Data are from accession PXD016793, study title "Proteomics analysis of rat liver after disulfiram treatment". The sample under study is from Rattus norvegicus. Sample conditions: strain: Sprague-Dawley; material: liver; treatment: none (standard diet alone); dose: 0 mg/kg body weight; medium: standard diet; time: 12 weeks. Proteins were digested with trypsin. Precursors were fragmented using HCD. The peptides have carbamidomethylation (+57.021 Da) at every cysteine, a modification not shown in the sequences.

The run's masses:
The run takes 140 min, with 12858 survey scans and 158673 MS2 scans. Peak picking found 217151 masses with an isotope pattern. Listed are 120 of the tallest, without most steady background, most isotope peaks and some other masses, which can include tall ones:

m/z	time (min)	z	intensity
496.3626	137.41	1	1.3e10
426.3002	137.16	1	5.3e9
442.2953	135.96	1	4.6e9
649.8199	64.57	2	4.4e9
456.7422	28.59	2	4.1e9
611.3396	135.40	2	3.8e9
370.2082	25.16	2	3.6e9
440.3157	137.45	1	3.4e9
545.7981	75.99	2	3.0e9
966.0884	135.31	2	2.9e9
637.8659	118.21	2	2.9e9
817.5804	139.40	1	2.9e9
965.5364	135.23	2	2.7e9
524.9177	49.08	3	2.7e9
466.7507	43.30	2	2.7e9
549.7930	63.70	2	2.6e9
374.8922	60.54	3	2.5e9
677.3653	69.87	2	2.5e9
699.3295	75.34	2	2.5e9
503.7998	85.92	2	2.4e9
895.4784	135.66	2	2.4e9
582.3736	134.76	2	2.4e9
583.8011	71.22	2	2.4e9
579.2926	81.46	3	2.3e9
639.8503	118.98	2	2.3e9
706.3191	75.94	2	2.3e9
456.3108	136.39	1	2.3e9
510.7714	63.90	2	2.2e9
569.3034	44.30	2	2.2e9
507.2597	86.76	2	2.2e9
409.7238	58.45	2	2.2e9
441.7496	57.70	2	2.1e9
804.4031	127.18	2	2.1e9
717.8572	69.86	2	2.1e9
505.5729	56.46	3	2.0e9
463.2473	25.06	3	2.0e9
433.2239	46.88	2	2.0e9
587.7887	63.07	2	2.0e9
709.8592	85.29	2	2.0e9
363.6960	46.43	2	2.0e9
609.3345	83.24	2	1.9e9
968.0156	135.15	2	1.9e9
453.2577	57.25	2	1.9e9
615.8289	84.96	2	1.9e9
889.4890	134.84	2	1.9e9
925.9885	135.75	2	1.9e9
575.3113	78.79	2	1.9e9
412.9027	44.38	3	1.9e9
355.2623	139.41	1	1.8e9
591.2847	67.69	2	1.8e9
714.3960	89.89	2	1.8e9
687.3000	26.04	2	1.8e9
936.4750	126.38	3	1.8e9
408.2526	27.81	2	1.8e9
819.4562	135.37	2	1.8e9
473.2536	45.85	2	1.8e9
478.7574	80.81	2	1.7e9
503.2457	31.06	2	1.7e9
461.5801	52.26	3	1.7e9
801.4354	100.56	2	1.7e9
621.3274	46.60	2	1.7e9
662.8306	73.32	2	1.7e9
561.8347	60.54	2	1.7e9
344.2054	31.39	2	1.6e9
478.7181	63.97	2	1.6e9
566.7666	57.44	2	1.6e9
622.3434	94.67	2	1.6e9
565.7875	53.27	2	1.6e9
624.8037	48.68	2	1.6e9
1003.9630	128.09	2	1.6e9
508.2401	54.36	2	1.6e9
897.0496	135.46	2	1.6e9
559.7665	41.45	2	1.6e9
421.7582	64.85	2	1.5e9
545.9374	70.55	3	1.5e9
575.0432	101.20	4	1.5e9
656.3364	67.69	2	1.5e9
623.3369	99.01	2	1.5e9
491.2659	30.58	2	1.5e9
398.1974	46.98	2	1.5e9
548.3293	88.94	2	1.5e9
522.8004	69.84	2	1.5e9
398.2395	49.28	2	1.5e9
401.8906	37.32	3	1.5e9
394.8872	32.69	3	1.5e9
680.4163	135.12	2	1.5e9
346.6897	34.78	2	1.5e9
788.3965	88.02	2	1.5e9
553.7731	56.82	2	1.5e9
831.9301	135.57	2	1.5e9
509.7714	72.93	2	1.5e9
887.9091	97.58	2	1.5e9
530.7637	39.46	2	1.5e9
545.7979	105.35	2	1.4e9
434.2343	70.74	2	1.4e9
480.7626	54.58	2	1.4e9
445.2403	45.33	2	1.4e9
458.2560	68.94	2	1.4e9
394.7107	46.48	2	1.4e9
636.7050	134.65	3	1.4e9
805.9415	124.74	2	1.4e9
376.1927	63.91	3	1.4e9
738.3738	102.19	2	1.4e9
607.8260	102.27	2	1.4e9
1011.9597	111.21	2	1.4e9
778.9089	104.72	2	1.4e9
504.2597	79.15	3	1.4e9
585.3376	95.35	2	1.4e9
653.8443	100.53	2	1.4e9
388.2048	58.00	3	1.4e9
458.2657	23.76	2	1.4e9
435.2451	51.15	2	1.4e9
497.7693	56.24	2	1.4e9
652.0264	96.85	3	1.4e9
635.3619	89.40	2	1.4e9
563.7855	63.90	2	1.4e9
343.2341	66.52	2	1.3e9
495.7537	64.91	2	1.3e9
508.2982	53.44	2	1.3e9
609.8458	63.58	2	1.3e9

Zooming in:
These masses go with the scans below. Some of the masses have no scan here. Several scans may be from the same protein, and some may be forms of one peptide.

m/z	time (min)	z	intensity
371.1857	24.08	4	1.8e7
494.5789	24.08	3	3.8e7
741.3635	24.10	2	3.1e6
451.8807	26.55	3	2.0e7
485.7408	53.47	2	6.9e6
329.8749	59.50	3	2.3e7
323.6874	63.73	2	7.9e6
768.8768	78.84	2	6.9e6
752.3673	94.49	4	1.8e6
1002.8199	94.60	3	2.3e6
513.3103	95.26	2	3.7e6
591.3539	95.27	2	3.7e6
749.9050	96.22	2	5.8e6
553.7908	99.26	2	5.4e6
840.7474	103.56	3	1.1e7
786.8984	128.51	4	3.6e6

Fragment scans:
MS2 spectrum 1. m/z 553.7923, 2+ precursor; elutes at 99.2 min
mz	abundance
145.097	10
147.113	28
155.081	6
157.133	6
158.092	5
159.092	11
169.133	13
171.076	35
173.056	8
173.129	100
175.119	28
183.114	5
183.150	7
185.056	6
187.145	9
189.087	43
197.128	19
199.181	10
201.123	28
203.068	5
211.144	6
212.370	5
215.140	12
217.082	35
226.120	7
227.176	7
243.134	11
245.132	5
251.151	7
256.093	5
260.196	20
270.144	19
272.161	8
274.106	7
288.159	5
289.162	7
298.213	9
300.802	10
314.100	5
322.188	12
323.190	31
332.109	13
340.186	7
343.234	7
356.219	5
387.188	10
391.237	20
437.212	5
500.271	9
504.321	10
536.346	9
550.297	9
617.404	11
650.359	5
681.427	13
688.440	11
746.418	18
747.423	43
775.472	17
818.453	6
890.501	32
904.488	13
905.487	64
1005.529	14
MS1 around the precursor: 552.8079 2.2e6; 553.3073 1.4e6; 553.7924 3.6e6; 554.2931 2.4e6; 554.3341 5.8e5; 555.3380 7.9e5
Peaks accounted for:
147.113 y1 +K
260.196 y2 +L
391.237 y3 +M
504.321 y4 +L
617.404 y5 +L
688.440 y6 +A
775.472 y7 +S
890.501 y8 +D
1005.529 y9 +D
217.082 b2 +TD
332.109 b3 +D
314.100 b3-H2O
189.087 a2
272.161 internal SAL
298.213 internal ALL
387.188 internal DSAL
Proposed sequence: TDDSALLMLK, 99%
Further peaks fit a co-eluting peptide: SISAPVIFDR, charge 2, m/z 552.81; its peaks: y1 175.119, b2 201.123, y3 437.212, y4 550.297, y6 746.418, y8 904.488

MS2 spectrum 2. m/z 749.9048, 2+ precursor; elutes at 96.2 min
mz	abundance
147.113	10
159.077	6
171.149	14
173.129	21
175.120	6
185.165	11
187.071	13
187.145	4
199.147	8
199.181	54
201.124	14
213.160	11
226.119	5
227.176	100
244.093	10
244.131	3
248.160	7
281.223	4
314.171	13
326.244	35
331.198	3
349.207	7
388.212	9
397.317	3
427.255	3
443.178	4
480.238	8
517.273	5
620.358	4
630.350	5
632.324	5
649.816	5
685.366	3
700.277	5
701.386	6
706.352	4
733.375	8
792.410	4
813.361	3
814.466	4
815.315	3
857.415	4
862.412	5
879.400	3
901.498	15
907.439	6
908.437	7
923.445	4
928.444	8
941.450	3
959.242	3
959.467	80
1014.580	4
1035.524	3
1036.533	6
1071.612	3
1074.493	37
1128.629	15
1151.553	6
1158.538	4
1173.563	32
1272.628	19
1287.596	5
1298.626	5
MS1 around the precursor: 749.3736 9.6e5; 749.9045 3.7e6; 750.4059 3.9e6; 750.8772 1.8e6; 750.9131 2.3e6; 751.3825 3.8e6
Peaks accounted for:
147.113 y1 +K
632.324 y5
733.375 y6 +T
862.412 y7 +E
959.467 y8 +P
480.238 y8 2+
1074.493 y9 +D
1173.563 y10 +V
1272.628 y11 +V
227.176 b2 +LL
326.244 b3 +V
941.450 y8-H2O
199.181 a2
185.165 internal LV-CO
213.160 internal LV
314.171 internal VVD
427.255 internal LVVD
443.178 internal DPET
700.277 internal PETDEQ
Proposed sequence: LLVVDPETDEQLK, 99%
Further peaks fit a co-eluting peptide: DAGEGGLSLAIEGPSK, charge 2, m/z 750.88; its peaks: b2 187.071, b3 244.093, y3 331.198, y6 630.350, y7 701.386, y8 814.466, y9 901.498, y10 1014.580, y12 1128.629

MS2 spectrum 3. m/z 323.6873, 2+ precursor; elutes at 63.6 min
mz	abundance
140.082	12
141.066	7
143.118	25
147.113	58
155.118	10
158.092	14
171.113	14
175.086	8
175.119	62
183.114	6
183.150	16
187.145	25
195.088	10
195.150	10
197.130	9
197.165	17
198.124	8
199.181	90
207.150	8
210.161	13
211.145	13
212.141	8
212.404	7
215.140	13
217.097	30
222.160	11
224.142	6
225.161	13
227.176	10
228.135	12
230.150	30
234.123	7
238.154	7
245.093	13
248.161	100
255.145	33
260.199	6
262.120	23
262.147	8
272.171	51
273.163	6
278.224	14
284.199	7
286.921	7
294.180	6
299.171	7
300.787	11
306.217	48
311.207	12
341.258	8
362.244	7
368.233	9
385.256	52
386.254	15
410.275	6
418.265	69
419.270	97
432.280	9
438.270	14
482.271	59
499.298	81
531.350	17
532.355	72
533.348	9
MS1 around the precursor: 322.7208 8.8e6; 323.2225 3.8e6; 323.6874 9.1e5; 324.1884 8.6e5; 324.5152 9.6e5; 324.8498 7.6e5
Peaks accounted for: none
Proposed sequence: no confident match

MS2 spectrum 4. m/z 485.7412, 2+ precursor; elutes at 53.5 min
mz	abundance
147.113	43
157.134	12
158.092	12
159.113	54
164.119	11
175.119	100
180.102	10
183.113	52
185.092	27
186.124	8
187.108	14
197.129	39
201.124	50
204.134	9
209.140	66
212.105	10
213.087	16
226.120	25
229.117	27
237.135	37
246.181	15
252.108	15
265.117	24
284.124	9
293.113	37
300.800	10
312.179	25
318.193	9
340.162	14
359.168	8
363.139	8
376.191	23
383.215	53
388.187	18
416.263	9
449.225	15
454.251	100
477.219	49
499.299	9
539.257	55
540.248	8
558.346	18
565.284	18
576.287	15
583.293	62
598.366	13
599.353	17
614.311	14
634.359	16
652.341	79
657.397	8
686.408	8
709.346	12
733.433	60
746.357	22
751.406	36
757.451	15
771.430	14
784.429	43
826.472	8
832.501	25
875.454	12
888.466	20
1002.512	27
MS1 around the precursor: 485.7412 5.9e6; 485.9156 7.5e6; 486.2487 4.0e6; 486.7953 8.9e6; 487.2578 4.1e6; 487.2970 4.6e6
Peaks accounted for:
175.119 y1 +R
312.179 y2 +H
383.215 y3 +A
454.251 y4 +A
583.293 y5 +E
746.357 y6 +Y
388.187 b3 +[Gln->pyro-Glu]-QLY
158.092 y1-NH3
565.284 y5-H2O
197.129 a2
Proposed sequence: [Gln->pyro-Glu]-QLYEAAHR, 99%
Further peaks fit a co-eluting peptide: LDPQNHVLYSNR, charge 3, m/z 485.92; its peaks: b2 229.117, y3 376.191, y4 539.257, y5 652.341, y6 751.406, y7 888.466, y8 1002.512

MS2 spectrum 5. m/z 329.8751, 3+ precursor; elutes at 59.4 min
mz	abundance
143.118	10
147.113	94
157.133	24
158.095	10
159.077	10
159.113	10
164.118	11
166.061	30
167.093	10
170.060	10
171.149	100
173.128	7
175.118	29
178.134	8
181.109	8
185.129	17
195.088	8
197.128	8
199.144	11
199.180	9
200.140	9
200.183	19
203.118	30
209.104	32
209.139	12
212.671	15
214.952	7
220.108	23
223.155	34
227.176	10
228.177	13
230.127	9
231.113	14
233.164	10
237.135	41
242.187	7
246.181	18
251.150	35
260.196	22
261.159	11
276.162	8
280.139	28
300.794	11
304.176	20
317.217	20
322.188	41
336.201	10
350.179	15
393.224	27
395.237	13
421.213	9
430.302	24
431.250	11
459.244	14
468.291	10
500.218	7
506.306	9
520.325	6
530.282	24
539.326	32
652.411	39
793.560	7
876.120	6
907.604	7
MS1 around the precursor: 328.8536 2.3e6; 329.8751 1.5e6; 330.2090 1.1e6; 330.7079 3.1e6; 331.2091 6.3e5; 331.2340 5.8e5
Peaks accounted for:
147.113 y1 +K
246.181 y2 +V
317.217 y3 +A
159.113 y3 2+
430.302 y4 +L
336.201 b5 2+
Proposed sequence: SKWRLAVK, 40%

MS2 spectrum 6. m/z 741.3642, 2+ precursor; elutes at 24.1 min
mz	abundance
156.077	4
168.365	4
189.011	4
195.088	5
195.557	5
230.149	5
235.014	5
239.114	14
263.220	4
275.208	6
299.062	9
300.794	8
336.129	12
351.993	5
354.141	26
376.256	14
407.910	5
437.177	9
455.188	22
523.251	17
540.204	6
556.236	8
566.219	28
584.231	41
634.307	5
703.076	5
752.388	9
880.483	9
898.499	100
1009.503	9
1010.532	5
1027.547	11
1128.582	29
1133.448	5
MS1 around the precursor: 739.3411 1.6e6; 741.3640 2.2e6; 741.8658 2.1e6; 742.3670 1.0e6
Peaks accounted for:
275.208 y2 +KK
376.256 y3 +T
898.499 y9
1027.547 y10 +E
1128.582 y11 +T
354.141 b3 +SEH
455.188 b4 +T
584.231 b5 +E
880.483 y9-H2O
336.129 b3-H2O
437.177 b4-H2O
566.219 b5-H2O
556.236 a5
230.149 internal TK
239.114 internal HT
523.251 internal PPAAAD
Proposed sequence: SEHTEPPAAADTKK, 90%

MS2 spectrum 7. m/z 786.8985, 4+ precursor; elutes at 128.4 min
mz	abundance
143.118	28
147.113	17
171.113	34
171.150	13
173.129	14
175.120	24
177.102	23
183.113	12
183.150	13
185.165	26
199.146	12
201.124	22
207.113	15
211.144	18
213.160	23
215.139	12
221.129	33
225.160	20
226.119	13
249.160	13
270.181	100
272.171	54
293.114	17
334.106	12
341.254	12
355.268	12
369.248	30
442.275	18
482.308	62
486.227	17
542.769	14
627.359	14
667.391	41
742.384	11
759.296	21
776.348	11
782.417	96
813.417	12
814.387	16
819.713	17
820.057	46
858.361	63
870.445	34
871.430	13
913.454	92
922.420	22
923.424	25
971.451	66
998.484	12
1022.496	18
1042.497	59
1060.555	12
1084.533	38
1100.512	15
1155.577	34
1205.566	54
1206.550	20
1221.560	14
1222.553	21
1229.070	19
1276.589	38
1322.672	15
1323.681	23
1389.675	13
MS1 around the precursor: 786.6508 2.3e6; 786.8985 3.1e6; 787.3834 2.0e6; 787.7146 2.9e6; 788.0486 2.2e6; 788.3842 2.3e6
Peaks accounted for: none
Proposed sequence: unassigned

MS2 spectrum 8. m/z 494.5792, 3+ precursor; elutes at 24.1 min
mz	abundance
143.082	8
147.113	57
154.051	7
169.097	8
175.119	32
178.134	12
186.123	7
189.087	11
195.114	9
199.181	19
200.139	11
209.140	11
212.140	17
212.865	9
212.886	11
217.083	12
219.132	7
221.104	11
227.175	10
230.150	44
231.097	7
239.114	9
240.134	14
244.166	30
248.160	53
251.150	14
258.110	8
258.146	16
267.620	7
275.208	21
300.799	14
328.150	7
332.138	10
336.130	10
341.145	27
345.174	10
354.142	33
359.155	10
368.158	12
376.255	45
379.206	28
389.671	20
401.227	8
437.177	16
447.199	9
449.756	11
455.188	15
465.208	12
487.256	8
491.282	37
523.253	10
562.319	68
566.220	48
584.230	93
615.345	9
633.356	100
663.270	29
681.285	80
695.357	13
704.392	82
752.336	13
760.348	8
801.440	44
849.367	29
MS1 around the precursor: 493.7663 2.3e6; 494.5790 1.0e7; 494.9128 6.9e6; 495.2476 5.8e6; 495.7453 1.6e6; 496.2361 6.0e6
The same neutral mass as scan 6, in a different charge state and at about the same time. Recurring here: that scan's b3, b4, b5, y2 and y3.
Peaks accounted for:
147.113 y1 +K
275.208 y2 +K
376.255 y3 +T
491.282 y4 +D
562.319 y5 +A
633.356 y6 +A
704.392 y7 +A
801.440 y8 +P
401.227 y8 2+
449.756 y9 2+ +P
217.083 b2 +SE
354.142 b3 +H
455.188 b4 +T
584.230 b5 +E
681.285 b6 +P
341.145 b6 2+
389.671 b7 2+ +P
849.367 b8 +A
615.345 y6-H2O
336.130 b3-H2O
437.177 b4-H2O
566.220 b5-H2O
663.270 b6-H2O
332.138 b6-H2O 2+
189.087 a2
143.082 internal AA
169.097 internal PA
195.114 internal PP
212.140 internal TK-H2O
221.104 internal HT-H2O
230.150 internal TK
231.097 internal TE
239.114 internal HT
240.134 internal PAA
258.110 internal AAD
328.150 internal TEP
345.174 internal DTK
359.155 internal AADT
368.158 internal EHT
465.208 internal HTEP
523.253 internal PPAAAD
Proposed sequence: SEHTEPPAAADTKK, 99%

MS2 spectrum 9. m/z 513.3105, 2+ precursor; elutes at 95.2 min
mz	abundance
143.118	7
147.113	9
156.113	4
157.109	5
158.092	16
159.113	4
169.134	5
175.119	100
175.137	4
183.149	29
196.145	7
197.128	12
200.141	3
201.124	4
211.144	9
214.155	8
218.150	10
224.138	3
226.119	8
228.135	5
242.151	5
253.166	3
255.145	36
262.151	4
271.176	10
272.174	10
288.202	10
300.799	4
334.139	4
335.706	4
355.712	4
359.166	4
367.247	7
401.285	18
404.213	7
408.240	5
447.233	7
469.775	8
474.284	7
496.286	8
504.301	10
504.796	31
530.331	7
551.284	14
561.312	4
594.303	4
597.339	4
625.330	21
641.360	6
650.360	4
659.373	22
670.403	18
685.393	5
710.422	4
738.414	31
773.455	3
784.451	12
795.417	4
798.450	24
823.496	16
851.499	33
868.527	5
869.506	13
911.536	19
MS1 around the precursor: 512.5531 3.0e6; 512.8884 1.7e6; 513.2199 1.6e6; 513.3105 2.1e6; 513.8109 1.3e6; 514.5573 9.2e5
Peaks accounted for:
175.119 y1 +R
288.202 y2 +L
401.285 y3 +L
530.331 y4 +E
659.373 y5 +E
408.240 y6 2+ +R
211.144 b2 +PI
367.247 b3 +R
496.286 b4 +E
625.330 b5 +E
738.414 b6 +L
851.499 b7 +L
157.109 y1-H2O
158.092 y1-NH3
271.176 y2-NH3
641.360 y5-H2O
798.450 y6-NH3
911.536 y7-NH3
183.149 a2
597.339 a5
710.422 a6
504.301 p-H2O 2+
504.796 p-NH3 2+
Proposed sequence: PIREELLR, 99%

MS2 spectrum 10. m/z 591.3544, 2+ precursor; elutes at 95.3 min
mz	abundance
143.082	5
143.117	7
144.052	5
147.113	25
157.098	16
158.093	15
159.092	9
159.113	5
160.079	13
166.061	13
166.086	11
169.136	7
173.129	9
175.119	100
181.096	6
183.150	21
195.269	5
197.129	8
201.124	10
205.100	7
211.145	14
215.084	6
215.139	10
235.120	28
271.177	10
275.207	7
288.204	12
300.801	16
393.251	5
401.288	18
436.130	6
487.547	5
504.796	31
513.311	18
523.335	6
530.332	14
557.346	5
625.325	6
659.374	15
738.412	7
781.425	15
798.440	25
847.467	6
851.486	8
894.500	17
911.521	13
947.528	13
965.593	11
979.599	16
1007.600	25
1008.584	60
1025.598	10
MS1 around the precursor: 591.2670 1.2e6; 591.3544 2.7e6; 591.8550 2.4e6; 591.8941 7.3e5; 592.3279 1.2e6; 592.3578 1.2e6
Relative to scan 9, the neutral mass is about 156.09 Da heavier. The two peak together, so the shorter may have broken off the longer in the ion source. Recurring here: scan 9's y1, y2, y3, y4 and y5. Moved by the same mass: that scan's b3 to 523.335 (b5 here), b5 to 781.425 (b7 here), b6 to 894.500 (b8 here), b7 to 1007.600 (b9 here).
Peaks accounted for:
175.119 y1 +R
288.204 y2 +L
401.288 y3 +L
530.332 y4 +E
659.374 y5 +E
513.311 y8 2+ +PIR
157.098 b2 +GV
523.335 b5 +PIR
781.425 b7 +EE
894.500 b8 +L
1007.600 b9 +L
158.093 y1-NH3
271.177 y2-NH3
798.440 y6-NH3
1008.584 y8-NH3
504.796 y8-NH3 2+
979.599 a9
169.136 internal VP-CO
183.150 internal PI-CO
197.129 internal VP
211.145 internal PI
738.412 internal PIREEL
Proposed sequence: GVPIREELLR, 99%

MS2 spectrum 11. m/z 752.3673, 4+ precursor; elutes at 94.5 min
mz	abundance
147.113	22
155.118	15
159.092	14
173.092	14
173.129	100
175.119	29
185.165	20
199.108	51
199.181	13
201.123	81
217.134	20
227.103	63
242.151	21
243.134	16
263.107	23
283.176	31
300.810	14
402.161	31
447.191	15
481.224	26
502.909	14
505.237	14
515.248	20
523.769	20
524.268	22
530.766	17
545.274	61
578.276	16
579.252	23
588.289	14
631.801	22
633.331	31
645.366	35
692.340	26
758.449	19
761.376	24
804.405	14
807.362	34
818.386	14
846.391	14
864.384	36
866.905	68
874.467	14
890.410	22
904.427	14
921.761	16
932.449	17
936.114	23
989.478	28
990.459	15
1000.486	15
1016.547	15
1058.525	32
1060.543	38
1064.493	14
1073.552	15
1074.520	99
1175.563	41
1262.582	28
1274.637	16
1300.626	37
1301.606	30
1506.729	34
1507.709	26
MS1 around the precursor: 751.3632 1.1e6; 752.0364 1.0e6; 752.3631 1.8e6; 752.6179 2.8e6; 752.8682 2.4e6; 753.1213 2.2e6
Peaks accounted for:
175.119 y1 +R
505.237 y4 +ENS
633.331 y5 +K
761.376 y6 +Q
874.467 y7 +I
1060.543 y9 +GE
530.766 y9 2+
1175.563 y10 +N[Deamidated]
588.289 y10 2+
1262.582 y11 +S
631.801 y11 2+
1506.729 y13 +PF
502.909 y13 3+
818.386 y14 2+ +E
866.905 y15 2+ +P
578.276 y15 3+
1000.486 y18 2+ +GPL
936.114 y25 3+
201.123 b2 +VT
1064.493 b10
1274.637 b12 +PL
989.478 b9-H2O
990.459 b9-NH3
173.129 a2
199.108 internal TP
227.103 internal PE
242.151 internal IQ
243.134 internal EI
579.252 internal PSQEH
692.340 internal PSQEHL
Proposed sequence: VTPSQEHLDGPLPEPFSN[Deamidated]GEIQKENSR, 99%

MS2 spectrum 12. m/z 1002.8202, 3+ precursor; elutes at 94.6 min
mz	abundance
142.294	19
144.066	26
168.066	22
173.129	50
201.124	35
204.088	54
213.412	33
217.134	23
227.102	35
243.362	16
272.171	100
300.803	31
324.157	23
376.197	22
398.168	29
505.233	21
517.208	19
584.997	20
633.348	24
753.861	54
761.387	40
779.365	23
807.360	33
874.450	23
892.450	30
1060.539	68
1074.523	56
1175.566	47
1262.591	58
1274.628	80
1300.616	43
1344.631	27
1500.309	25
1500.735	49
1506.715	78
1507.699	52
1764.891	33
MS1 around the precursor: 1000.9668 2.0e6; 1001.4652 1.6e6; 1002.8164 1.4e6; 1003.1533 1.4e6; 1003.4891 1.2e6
Same neutral mass as scan 11, at another charge and at about the same time. Shared peaks include scan 11's b2, b12, y4, y6, y9, y10, y11 and y13.
Peaks accounted for:
376.197 y3 +NSR
505.233 y4 +E
761.387 y6 +QK
1060.539 y9 +GEI
1175.566 y10 +N[Deamidated]
1262.591 y11 +S
1506.715 y13 +PF
753.861 y13 2+
201.124 b2 +VT
779.365 b7
892.450 b8 +L
1274.628 b12
1500.735 b14 +PE
874.450 b8-H2O
173.129 a2
227.102 internal PE
324.157 internal PEP
Proposed sequence: VTPSQEHLDGPLPEPFSN[Deamidated]GEIQKENSR, 90%

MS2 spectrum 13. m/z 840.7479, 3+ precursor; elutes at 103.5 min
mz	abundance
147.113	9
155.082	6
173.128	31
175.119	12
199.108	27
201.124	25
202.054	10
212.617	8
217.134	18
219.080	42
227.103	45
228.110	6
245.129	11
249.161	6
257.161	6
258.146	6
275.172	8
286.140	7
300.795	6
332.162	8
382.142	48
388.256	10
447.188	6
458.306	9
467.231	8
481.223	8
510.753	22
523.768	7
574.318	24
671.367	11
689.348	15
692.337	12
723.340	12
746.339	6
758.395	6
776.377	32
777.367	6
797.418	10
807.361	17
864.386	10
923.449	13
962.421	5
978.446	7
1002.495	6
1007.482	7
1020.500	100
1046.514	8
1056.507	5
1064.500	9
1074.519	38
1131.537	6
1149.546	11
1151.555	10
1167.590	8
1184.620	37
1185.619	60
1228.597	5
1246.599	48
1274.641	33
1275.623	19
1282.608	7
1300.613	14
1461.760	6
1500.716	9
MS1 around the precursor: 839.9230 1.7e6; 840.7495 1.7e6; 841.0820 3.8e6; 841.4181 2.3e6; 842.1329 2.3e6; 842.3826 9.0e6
Against scan 12, this peptide measures about 486.22 Da lighter. The peaks in common include scan 12's b2 and b12. Moved by the same mass: that scan's y6 to 275.172 (y2 here), y9 to 574.318 (y5 here), y10 to 689.348 (y6 here), y11 to 776.377 (y7 here), y13 to 1020.500 (y9 here).
Peaks accounted for:
147.113 y1 +K
275.172 y2 +Q
388.256 y3 +I
574.318 y5 +GE
689.348 y6 +N[Deamidated]
776.377 y7 +S
923.449 y8 +F
1020.500 y9 +P
510.753 y9 2+
1149.546 y10 +E
1246.599 y11 +P
201.124 b2 +VT
1007.482 b9
1064.500 b10 +G
1274.641 b12 +PL
257.161 y2-H2O
258.146 y2-NH3
1002.495 y9-H2O
1131.537 y10-H2O
1228.597 y11-H2O
1151.555 y21-H2O 2+
173.128 a2
155.082 internal GP
199.108 internal TP
217.134 internal PF-CO
227.103 internal PE
245.129 internal PF
286.140 internal TPS
332.162 internal PFS
447.188 internal PFSN[Deamidated]
692.337 internal PSQEHL
Proposed sequence: VTPSQEHLDGPLPEPFSN[Deamidated]GEIQK, 99%

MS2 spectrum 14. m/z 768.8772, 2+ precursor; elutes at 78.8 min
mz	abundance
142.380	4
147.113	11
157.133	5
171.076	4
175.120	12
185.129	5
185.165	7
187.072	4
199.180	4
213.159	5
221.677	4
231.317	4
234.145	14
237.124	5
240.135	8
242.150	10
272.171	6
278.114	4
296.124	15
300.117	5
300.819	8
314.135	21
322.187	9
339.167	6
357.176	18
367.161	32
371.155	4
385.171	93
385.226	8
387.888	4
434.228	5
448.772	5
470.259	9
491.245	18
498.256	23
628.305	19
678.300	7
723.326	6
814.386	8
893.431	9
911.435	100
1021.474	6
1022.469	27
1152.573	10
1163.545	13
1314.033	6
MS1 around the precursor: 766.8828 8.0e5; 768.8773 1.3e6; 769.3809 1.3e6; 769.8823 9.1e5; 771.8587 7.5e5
Peaks accounted for:
147.113 y1 +K
234.145 y2 +S
434.228 y4 +AE
491.245 y5 +G
628.305 y6 +H
814.386 y7 +W
911.435 y8 +P
1152.573 y10 +LQ
314.135 b3 +[Gln->pyro-Glu]-QTT
385.171 b4 +A
498.256 b5 +L
893.431 y8-H2O
1022.469 y9-NH3
296.124 b3-H2O
367.161 b4-H2O
357.176 a4
470.259 a5
157.133 internal AL-CO
185.129 internal AL
242.150 internal LQ
678.300 internal PWHGAE
Proposed sequence: [Gln->pyro-Glu]-QTTALQPWHGAESK, 99%

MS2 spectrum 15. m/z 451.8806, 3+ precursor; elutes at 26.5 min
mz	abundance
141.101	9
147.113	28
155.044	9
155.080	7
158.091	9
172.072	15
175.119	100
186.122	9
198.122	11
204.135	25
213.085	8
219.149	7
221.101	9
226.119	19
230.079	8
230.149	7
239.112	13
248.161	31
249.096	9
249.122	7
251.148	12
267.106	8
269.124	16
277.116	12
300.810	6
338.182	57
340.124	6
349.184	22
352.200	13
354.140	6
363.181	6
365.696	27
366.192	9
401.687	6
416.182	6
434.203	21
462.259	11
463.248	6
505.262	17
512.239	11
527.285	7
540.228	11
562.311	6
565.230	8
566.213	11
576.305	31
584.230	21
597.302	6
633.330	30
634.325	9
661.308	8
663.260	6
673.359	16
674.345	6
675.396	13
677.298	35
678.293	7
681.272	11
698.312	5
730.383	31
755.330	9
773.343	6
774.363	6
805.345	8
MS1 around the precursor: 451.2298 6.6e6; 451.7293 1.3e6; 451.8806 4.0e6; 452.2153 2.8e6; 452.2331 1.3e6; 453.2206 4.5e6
Compared with scan 6, the neutral mass is about 128.09 Da lighter. Shared peaks include scan 6's b3 and b5. Moved by the same mass: that scan's y2 to 147.113 (y1 here), y3 to 248.161 (y2 here).
Peaks accounted for:
147.113 y1 +K
248.161 y2 +T
505.262 y5 +AAD
576.305 y6 +A
673.359 y7 +P
354.140 b3 +SEH
584.230 b5 +TE
230.149 y2-H2O
566.213 b5-H2O
416.182 b8-H2O 2+
Proposed sequence: SEHTEPPAAADTK, 99%

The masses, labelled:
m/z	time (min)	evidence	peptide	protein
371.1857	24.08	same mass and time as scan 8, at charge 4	SEHTEPPAAADTKK	Nherf1
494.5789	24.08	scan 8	SEHTEPPAAADTKK	Nherf1
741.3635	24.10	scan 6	SEHTEPPAAADTKK	Nherf1
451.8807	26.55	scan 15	SEHTEPPAAADTK	Nherf1
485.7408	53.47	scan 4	[Gln->pyro-Glu]-QLYEAAHR	Mcat
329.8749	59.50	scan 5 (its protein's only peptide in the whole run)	SKWRLAVK (only a guess)	Tex14, if the peptide is right (rests on one peptide)
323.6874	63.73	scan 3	no label	-
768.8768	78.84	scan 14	[Gln->pyro-Glu]-QTTALQPWHGAESK	Hamp
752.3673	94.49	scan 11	VTPSQEHLDGPLPEPFSN[Deamidated]GEIQKENSR	Nherf1
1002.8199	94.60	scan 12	VTPSQEHLDGPLPEPFSN[Deamidated]GEIQKENSR	Nherf1
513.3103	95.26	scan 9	PIREELLR	Nherf1
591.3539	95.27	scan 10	GVPIREELLR	Nherf1
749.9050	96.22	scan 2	LLVVDPETDEQLK	Nherf1
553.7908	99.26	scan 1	TDDSALLMLK	Hamp
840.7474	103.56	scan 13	VTPSQEHLDGPLPEPFSN[Deamidated]GEIQK	Nherf1
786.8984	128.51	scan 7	no label	-

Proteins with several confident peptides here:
- Scans 1 and 14: 2 peptides of Hepcidin (Hamp, Q99MH3). These scans cover residues 32-55 of its 84 residues.
- Scans 2, 6, 8, 9, 10, 11, 12, 13 and 15: 7 peptides of Na(+)/H(+) exchange regulatory cofactor NHE-RF1 (Nherf1, Q9JJ19). These scans cover residues 88-100, 103-112, 117-130 and 241-267 of its 356 residues.